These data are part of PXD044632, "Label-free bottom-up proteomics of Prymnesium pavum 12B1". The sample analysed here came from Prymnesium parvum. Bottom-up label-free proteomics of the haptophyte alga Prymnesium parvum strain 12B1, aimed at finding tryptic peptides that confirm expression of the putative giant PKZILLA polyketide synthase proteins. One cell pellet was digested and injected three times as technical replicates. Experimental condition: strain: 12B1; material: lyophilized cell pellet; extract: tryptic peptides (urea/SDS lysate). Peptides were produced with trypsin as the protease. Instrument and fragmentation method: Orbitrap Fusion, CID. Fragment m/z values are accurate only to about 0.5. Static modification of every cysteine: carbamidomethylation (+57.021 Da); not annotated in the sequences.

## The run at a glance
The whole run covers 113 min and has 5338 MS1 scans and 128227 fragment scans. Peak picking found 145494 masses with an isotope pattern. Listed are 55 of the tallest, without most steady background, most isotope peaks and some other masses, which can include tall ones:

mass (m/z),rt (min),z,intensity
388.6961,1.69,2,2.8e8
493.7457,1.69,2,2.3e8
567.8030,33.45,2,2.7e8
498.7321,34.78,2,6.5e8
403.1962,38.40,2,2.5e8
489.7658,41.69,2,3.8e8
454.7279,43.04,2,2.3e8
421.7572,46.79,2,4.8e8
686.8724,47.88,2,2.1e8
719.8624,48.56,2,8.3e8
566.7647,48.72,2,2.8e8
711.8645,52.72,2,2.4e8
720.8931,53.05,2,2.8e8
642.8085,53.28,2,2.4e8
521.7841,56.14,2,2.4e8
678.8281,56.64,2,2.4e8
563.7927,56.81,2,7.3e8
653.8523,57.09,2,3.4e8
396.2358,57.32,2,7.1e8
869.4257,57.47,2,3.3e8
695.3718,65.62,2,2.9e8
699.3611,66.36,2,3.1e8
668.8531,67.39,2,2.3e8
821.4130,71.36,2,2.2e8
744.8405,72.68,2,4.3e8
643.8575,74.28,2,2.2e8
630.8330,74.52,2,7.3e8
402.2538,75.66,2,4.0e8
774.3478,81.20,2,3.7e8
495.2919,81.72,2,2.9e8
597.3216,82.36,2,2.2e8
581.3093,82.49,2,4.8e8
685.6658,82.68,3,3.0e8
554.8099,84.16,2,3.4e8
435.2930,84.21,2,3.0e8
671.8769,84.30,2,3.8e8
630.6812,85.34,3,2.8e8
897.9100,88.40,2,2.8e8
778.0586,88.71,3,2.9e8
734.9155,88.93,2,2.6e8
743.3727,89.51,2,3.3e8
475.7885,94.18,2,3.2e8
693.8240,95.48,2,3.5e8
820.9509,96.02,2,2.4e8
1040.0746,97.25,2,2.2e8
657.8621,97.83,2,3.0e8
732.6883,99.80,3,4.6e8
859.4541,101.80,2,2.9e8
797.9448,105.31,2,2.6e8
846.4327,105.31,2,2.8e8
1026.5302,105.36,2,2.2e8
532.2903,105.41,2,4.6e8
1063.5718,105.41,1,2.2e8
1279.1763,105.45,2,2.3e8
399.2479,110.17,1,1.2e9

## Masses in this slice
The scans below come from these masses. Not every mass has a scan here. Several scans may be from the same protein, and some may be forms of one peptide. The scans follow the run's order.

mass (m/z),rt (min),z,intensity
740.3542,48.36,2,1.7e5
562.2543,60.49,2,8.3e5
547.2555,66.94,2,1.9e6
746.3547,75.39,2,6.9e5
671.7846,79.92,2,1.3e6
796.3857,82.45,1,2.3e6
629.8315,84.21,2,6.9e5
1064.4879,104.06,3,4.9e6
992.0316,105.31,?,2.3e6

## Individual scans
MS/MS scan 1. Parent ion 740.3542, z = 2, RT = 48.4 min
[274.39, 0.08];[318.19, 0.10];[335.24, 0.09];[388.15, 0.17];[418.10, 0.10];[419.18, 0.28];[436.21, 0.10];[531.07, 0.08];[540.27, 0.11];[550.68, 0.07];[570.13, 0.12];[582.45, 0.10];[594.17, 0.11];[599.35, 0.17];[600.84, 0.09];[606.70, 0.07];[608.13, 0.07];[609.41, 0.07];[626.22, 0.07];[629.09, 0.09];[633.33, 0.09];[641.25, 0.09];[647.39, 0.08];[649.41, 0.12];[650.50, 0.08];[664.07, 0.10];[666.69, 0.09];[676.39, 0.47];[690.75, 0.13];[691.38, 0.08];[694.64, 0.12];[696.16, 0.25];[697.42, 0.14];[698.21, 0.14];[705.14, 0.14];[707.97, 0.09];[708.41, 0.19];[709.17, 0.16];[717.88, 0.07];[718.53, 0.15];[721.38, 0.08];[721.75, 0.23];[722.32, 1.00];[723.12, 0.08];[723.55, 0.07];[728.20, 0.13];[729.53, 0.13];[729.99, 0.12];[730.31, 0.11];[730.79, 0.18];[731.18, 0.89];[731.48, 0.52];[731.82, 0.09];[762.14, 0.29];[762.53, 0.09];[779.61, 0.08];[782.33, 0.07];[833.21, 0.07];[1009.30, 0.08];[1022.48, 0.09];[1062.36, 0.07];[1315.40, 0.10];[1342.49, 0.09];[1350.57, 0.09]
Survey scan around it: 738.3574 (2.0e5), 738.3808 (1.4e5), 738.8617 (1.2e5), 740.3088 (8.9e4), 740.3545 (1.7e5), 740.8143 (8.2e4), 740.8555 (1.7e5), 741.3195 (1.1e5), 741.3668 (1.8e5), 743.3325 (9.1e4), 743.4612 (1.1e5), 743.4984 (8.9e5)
Ranked matches: {"TLEMTAADTQTAAR": "high"}
Interpreted peaks: [(418.10, "y4"), (633.33, "y12 2+"), (647.39, "y6 or b6"), (718.53, "b7"), (731.18, "parent-H2O 2+"), (762.14, "y7"), (1062.36, "b10")]

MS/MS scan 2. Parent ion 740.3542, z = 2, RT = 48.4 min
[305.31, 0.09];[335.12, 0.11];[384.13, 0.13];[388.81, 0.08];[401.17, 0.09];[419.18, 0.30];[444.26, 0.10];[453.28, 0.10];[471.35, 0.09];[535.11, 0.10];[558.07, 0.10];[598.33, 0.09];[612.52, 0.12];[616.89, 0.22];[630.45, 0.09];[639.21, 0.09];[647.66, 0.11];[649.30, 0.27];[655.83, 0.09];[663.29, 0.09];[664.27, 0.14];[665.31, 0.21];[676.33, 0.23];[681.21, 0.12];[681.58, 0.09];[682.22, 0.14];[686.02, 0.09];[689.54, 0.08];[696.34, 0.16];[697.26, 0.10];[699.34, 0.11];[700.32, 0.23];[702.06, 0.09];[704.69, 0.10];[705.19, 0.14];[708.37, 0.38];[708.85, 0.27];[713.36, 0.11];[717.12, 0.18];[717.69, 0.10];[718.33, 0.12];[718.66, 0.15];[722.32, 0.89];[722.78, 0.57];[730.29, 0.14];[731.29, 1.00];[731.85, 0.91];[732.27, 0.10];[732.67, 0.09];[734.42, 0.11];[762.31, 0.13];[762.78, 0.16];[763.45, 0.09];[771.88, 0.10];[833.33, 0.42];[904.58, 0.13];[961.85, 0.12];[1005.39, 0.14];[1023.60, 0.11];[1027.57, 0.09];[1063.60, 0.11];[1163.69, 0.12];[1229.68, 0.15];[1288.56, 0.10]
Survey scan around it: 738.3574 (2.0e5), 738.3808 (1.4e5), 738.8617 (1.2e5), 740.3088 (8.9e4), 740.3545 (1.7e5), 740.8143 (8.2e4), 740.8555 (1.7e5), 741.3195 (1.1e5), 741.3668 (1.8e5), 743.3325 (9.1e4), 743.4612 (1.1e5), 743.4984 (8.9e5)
Ranked matches: {"TLEMTAADTQTAAR": "very high"}
Interpreted peaks: [(401.17, "y4-NH3"), (700.32, "b7-H2O"), (731.29, "parent-H2O 2+"), (762.31, "y7"), (833.33, "y8 or b8"), (904.58, "y9"), (1005.39, "y10"), (1163.69, "b11"), (1288.56, "b13-NH3")]

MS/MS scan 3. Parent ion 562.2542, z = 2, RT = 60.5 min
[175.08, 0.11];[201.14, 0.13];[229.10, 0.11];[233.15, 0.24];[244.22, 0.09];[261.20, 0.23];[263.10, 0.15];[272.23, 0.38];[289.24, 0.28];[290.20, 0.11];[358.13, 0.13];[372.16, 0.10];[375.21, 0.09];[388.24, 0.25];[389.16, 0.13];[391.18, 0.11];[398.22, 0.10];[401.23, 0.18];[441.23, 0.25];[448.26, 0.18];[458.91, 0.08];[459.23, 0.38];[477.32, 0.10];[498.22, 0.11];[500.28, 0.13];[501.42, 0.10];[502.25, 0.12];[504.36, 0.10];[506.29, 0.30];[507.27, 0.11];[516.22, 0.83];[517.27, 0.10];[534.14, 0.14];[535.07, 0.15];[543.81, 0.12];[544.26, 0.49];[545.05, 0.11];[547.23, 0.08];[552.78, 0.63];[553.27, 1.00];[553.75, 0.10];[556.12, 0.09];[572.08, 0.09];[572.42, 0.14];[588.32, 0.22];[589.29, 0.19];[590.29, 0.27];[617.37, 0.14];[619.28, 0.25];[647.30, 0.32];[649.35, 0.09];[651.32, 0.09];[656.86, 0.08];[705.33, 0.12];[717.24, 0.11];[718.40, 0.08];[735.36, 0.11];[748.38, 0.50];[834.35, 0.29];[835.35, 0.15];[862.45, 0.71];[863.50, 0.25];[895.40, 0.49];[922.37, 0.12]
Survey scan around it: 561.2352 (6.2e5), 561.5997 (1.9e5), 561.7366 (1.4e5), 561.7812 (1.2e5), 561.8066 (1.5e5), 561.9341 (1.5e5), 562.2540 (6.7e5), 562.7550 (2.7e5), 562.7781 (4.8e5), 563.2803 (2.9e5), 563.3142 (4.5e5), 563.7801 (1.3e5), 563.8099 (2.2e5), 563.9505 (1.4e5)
Ranked matches: {"EVFTMDEPR": "very high"}
Interpreted peaks: [(175.08, "y1"), (201.14, "a2"), (229.10, "b2"), (272.23, "y2"), (358.13, "b3-H2O"), (401.23, "y3"), (448.26, "y7 2+"), (459.23, "b4-H2O"), (477.32, "b4"), (498.22, "y4-H2O or y8 2+"), (516.22, "y4"), (517.27, "y4 isotope"), (553.27, "parent-H2O 2+"), (590.29, "b5-H2O"), (647.30, "y5"), (705.33, "b6-H2O"), (748.38, "y6"), (834.35, "b7-H2O"), (835.35, "b7-H2O isotope"), (895.40, "y7")]

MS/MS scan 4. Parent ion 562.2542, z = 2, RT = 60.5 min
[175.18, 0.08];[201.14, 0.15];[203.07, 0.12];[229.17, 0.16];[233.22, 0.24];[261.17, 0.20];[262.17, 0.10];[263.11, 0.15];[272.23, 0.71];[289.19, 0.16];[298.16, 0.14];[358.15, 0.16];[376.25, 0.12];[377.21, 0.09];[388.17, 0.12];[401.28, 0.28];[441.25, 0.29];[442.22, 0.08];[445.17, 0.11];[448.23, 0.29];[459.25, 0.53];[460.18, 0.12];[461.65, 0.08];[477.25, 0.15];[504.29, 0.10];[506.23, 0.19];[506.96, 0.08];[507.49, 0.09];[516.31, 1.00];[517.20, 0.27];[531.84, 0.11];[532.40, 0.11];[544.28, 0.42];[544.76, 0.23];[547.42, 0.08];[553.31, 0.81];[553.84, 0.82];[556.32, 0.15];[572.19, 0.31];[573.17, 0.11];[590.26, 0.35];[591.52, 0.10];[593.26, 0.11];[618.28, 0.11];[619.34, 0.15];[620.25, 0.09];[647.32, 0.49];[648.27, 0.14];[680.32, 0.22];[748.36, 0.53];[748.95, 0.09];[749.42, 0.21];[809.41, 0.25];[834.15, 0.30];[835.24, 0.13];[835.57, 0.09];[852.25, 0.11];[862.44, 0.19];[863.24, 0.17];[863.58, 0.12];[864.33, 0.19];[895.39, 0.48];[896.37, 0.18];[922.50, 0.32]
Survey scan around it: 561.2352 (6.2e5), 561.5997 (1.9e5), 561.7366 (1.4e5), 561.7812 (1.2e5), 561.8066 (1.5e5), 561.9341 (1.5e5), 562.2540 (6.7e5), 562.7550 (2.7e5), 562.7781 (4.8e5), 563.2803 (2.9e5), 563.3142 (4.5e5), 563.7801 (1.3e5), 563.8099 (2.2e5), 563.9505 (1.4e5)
The same precursor as scan 3 and at about the same time. Shared peaks include that scan's y1, y2, y3, y4, y5, y6, y7 and y7 2+.
Ranked matches: {"EVFTMDEPR": "very high"}
Interpreted peaks: [(175.18, "y1"), (201.14, "a2"), (229.17, "b2"), (272.23, "y2"), (358.15, "b3-H2O"), (376.25, "b3"), (401.28, "y3"), (448.23, "y7 2+"), (459.25, "b4-H2O"), (460.18, "b4-H2O isotope"), (477.25, "b4"), (516.31, "y4"), (517.20, "y4 isotope"), (553.31, "parent-H2O 2+"), (590.26, "b5-H2O"), (647.32, "y5"), (648.27, "y5 isotope"), (748.36, "y6"), (895.39, "y7"), (896.37, "y7 isotope")]

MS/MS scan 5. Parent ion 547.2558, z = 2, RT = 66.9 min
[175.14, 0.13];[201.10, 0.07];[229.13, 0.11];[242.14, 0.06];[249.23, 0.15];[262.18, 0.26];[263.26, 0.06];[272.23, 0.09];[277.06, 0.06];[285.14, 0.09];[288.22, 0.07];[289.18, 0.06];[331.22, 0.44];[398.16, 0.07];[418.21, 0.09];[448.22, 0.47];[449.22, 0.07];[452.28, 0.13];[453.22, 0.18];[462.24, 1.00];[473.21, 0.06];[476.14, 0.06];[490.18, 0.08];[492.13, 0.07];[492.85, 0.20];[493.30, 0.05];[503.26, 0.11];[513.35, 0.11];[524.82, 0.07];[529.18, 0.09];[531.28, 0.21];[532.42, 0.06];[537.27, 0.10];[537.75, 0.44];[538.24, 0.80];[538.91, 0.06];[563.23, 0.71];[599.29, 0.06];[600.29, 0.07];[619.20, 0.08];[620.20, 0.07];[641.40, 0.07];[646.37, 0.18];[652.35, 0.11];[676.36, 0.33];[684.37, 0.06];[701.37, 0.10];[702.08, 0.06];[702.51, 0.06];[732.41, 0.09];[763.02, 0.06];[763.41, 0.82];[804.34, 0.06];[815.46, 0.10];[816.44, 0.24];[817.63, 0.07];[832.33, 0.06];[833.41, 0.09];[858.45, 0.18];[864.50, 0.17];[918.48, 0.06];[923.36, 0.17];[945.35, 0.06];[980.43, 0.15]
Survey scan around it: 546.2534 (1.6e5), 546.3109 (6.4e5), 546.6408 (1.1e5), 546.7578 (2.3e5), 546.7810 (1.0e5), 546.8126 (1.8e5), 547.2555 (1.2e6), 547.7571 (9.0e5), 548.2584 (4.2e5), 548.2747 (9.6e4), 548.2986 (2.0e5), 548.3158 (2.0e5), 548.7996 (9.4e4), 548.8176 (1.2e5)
Ranked matches: {"LGCSLDWSR": "very high"}
Interpreted peaks: [(175.14, "y1"), (262.18, "y2"), (331.22, "b3"), (418.21, "b4"), (448.22, "y3"), (449.22, "y3 isotope"), (453.22, "y7-H2O 2+"), (462.24, "y7 2+"), (503.26, "a5"), (513.35, "b5-H2O"), (531.28, "b5"), (532.42, "b5 isotope"), (538.24, "parent-H2O 2+"), (563.23, "y4"), (646.37, "b6"), (676.36, "y5"), (763.41, "y6"), (804.34, "a7"), (832.33, "b7"), (923.36, "y7"), (980.43, "y8")]

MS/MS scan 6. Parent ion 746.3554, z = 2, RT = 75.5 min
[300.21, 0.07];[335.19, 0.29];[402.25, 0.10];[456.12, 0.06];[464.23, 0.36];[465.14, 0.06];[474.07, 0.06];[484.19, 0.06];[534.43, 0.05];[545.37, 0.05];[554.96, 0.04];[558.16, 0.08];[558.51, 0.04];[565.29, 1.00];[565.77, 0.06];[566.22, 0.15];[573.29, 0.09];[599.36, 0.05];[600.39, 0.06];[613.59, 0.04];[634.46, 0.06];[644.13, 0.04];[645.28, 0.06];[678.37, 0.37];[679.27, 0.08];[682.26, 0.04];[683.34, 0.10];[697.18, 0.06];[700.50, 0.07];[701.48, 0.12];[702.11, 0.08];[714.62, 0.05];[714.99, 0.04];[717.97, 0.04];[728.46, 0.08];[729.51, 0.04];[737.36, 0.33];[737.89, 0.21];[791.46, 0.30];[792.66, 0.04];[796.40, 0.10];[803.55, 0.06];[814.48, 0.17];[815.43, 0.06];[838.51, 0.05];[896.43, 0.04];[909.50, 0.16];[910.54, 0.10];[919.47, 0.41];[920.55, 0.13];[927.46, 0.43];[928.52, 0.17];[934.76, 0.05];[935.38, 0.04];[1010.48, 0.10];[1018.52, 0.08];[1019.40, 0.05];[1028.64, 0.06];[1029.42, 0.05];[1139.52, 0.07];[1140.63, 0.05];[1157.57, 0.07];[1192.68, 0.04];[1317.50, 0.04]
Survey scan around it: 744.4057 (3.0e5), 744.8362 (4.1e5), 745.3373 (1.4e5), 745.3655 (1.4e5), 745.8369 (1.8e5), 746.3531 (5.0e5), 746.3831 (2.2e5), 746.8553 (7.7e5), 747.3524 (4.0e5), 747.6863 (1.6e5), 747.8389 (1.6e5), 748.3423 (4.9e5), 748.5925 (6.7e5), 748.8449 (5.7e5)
Ranked matches: {"ASADEVQLLTECR": "very high"}
Interpreted peaks: [(335.19, "y2"), (456.12, "b5-H2O"), (464.23, "y3"), (465.14, "y3 isotope"), (474.07, "b5"), (545.37, "a6"), (565.29, "y4"), (573.29, "b6"), (678.37, "y5"), (679.27, "y5 isotope"), (683.34, "b7-H2O"), (701.48, "b7"), (737.36, "parent-H2O 2+"), (791.46, "y6"), (796.40, "b8-H2O"), (814.48, "b8"), (815.43, "b8 isotope"), (909.50, "b9-H2O"), (919.47, "y7"), (920.55, "y7 isotope"), (927.46, "b9"), (928.52, "b9 isotope"), (1010.48, "b10-H2O"), (1018.52, "y8"), (1019.40, "y8 isotope"), (1028.64, "b10"), (1139.52, "b11-H2O"), (1157.57, "b11"), (1317.50, "b12")]

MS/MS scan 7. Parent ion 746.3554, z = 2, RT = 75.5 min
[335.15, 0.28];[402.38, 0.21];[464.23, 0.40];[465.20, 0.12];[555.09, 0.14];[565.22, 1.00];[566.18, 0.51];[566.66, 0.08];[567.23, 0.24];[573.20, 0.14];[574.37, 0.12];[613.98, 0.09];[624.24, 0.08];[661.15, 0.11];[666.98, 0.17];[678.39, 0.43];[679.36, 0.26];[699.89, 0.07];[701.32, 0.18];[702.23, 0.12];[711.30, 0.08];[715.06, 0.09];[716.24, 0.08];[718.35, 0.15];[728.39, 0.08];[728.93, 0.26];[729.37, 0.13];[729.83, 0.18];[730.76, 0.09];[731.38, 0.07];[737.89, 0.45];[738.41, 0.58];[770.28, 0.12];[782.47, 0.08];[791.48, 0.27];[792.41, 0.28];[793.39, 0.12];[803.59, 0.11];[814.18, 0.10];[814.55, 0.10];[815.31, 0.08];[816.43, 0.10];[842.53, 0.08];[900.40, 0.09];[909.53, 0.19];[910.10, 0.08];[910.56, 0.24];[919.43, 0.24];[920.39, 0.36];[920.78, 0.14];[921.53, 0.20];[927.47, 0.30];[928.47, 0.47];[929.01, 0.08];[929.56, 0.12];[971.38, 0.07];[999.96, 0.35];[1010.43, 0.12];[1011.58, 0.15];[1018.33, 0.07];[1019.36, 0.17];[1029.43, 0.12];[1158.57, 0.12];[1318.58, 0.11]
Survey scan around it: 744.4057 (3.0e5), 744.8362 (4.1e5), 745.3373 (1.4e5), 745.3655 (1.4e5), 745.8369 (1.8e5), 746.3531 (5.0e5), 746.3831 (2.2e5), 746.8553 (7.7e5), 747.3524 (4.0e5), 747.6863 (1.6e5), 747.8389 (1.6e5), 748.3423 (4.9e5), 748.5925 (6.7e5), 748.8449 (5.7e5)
The same precursor as scan 6 and at about the same time. Shared peaks include that scan's b8, b9, y2, y3, y4, y5, y6 and y7.
Ranked matches: {"ASADEVQLLTECR": "very high"}
Interpreted peaks: [(335.15, "y2"), (464.23, "y3"), (465.20, "y3 isotope"), (565.22, "y4"), (573.20, "b6"), (678.39, "y5"), (701.32, "b7"), (791.48, "y6"), (814.55, "b8"), (909.53, "b9-H2O"), (919.43, "y7"), (927.47, "b9"), (1010.43, "b10-H2O"), (1011.58, "b10-NH3")]

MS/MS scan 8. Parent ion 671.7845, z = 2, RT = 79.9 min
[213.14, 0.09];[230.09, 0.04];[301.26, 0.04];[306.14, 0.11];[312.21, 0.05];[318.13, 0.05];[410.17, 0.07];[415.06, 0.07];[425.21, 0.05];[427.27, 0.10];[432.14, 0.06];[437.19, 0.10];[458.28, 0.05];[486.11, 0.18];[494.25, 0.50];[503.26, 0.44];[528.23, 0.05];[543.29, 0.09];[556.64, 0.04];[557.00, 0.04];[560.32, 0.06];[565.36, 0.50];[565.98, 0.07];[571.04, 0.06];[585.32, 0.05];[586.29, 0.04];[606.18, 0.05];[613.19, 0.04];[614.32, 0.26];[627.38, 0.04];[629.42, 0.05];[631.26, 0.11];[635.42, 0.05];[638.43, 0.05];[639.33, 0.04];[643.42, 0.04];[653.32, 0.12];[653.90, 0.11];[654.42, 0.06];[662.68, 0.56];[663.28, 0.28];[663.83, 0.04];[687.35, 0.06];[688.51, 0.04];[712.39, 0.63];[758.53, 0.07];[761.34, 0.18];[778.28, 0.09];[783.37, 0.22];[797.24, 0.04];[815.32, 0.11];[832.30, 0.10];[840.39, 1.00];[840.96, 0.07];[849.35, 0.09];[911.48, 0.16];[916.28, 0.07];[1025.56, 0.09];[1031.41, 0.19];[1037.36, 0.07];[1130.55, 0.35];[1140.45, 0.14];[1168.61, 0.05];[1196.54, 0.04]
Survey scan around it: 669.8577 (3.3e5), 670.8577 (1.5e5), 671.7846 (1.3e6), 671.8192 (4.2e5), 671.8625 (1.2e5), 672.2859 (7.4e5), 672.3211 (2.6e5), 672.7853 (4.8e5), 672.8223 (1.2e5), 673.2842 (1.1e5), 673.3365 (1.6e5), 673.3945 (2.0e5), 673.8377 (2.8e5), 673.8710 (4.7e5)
Ranked matches: {"MADNAGAFAGMMR": "very high"}
Interpreted peaks: [(306.14, "y2"), (318.13, "b3"), (415.06, "b4-NH3"), (432.14, "b4"), (437.19, "y3"), (486.11, "b5-NH3"), (494.25, "y4"), (503.26, "b5"), (543.29, "b6-NH3"), (560.32, "b6"), (565.36, "y5"), (613.19, "b7-H2O"), (614.32, "b7-NH3"), (631.26, "b7"), (662.68, "parent-H2O 2+"), (712.39, "y6"), (761.34, "b8-NH3"), (778.28, "b8"), (783.37, "y7"), (832.30, "b9-NH3"), (840.39, "y8"), (849.35, "b9"), (911.48, "y9"), (1025.56, "y10"), (1037.36, "b11"), (1140.45, "y11"), (1168.61, "b12")]

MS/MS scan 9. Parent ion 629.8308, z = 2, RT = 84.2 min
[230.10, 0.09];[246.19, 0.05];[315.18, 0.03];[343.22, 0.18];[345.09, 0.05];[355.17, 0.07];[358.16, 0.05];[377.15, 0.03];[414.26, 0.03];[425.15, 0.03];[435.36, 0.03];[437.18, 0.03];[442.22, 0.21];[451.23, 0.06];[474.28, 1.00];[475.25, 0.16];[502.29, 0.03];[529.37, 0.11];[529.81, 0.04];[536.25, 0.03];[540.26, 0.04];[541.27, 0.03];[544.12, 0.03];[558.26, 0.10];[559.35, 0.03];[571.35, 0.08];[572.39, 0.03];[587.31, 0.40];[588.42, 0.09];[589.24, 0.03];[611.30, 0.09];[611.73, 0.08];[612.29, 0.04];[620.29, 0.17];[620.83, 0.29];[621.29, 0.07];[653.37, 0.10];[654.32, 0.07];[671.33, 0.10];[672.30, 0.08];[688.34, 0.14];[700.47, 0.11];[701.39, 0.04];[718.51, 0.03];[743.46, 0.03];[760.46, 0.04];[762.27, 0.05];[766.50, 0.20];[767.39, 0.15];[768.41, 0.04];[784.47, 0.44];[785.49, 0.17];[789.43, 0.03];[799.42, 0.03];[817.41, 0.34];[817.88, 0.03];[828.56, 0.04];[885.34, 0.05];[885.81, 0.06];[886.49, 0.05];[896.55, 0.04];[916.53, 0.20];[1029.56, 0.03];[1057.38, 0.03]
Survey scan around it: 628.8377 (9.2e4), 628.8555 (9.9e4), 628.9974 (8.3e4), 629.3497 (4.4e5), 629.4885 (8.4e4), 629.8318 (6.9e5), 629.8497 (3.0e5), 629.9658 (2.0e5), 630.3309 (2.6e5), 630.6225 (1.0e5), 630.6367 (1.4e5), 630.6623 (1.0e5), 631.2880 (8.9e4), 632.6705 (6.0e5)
Ranked matches: {"DNLVETIEVAR": "very high"}
Interpreted peaks: [(230.10, "b2"), (246.19, "y2"), (315.18, "a3"), (343.22, "b3"), (414.26, "a4"), (425.15, "b4-NH3"), (442.22, "b4"), (474.28, "y4"), (475.25, "y4 isotope"), (571.35, "b5"), (587.31, "y5"), (588.42, "y5 isotope"), (620.83, "parent-H2O 2+"), (671.33, "y6-NH3"), (672.30, "b6"), (688.34, "y6"), (799.42, "y7-H2O"), (817.41, "y7"), (886.49, "a8"), (916.53, "y8"), (1029.56, "y9")]

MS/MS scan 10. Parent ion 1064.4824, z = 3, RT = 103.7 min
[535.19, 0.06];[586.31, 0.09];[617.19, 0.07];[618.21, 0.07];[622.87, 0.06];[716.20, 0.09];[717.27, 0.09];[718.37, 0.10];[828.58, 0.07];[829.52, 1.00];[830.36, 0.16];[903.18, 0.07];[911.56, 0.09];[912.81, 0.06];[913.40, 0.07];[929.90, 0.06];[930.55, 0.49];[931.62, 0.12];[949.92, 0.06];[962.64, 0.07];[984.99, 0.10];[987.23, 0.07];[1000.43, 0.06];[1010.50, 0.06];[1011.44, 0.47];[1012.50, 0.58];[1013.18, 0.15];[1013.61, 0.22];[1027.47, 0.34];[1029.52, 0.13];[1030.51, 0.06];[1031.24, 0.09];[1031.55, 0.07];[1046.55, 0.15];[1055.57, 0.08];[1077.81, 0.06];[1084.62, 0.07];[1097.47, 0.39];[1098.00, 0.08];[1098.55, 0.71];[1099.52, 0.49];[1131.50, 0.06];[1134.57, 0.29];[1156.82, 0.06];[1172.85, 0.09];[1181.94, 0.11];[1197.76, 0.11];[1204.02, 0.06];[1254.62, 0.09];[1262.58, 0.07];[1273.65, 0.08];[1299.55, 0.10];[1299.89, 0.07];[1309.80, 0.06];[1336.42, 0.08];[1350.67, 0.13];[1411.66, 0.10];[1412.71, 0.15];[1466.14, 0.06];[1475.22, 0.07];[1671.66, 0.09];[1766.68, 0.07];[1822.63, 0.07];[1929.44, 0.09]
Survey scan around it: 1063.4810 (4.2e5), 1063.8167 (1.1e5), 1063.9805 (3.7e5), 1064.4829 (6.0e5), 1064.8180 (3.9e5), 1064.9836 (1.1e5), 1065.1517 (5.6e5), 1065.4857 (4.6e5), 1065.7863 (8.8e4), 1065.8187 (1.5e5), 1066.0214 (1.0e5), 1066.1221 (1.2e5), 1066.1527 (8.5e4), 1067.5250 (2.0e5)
Ranked matches: {"EYTVYENQPIIDDDAYGAGFTPSGACIPK": "high"}
Interpreted peaks: [(829.52, "y8"), (830.36, "y8 isotope"), (930.55, "y9"), (931.62, "y9 isotope"), (984.99, "b17-H2O 2+"), (1010.50, "b8-NH3"), (1027.47, "b8"), (1029.52, "b18 2+"), (1131.50, "b20 2+"), (1134.57, "y11"), (1181.94, "b21 2+"), (1204.02, "y23 2+"), (1262.58, "y13"), (1350.67, "b11"), (1766.68, "b15")]

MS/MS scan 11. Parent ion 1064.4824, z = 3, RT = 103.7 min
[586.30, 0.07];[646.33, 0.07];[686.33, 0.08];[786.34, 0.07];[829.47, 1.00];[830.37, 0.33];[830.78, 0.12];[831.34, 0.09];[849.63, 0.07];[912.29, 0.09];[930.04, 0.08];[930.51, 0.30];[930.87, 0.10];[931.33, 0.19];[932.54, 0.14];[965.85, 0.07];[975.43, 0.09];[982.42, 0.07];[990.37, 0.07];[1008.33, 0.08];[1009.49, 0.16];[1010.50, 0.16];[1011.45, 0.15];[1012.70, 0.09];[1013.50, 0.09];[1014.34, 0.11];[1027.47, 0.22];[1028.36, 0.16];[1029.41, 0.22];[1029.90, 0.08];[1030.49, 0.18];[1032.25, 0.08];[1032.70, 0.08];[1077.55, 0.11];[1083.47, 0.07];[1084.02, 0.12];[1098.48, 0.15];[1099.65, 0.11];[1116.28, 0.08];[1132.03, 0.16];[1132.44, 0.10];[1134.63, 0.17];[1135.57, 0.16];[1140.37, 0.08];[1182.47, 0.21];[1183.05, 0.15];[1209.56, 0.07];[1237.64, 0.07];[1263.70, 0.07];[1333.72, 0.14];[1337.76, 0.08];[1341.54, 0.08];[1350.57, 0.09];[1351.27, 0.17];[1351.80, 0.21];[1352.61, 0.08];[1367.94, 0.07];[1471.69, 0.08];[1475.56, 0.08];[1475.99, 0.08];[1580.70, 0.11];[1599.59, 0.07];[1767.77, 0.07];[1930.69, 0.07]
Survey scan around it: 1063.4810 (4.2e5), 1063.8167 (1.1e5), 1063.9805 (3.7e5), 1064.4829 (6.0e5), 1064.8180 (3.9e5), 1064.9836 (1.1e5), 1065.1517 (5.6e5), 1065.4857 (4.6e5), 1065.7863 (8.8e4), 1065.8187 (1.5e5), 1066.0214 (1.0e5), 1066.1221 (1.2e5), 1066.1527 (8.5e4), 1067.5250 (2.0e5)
The same precursor as scan 10 and at about the same time. Recurring here: scan 10's b8, b18 2+, y8, y9 and y11.
Ranked matches: {"EYTVYENQPIIDDDAYGAGFTPSGACIPK": "high"}
Interpreted peaks: [(829.47, "y8"), (830.37, "y8 isotope"), (930.51, "y9"), (1009.49, "b8-H2O"), (1010.50, "b8-NH3"), (1027.47, "b8"), (1028.36, "b8 isotope"), (1029.41, "b18 2+"), (1077.55, "y10"), (1134.63, "y11"), (1182.47, "b21 2+"), (1209.56, "a10"), (1237.64, "b10"), (1333.72, "b11-NH3"), (1350.57, "b11 or y25 2+"), (1580.70, "b13")]

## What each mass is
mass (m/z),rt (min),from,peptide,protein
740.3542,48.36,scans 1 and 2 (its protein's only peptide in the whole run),TLEMTAADTQTAAR,Dynamin-binding protein (A0AB34IYF6) (rests on one peptide)
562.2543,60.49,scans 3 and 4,EVFTMDEPR,"Valine--tRNA ligase, mitochondrial (A0AB34KA75)"
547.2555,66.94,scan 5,LGCSLDWSR,"Valine--tRNA ligase, mitochondrial (A0AB34KA75)"
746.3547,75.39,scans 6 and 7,ASADEVQLLTECR,Plastid lipid-associated protein/fibrillin conserved domain-containing protein (A0AB34JQR9)
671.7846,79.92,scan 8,MADNAGAFAGMMR,"Valine--tRNA ligase, mitochondrial (A0AB34KA75)"
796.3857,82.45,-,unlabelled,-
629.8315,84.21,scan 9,DNLVETIEVAR,Plastid lipid-associated protein/fibrillin conserved domain-containing protein (A0AB34JQR9)
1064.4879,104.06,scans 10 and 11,EYTVYENQPIIDDDAYGAGFTPSGACIPK,Uncharacterized protein (A0AB34K6F2)
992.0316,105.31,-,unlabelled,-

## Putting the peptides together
- Scans 3, 4, 5 and 8: 3 peptides of Valine--tRNA ligase, mitochondrial (AB1Y20_001147, A0AB34KA75). These scans cover residues 500-517 and 688-700 of its 1356 residues.
- Scans 6, 7 and 9: 2 peptides of Plastid lipid-associated protein/fibrillin conserved domain-containing protein (AB1Y20_018120, A0AB34JQR9). These scans cover residues 58-70 and 138-148 of its 259 residues.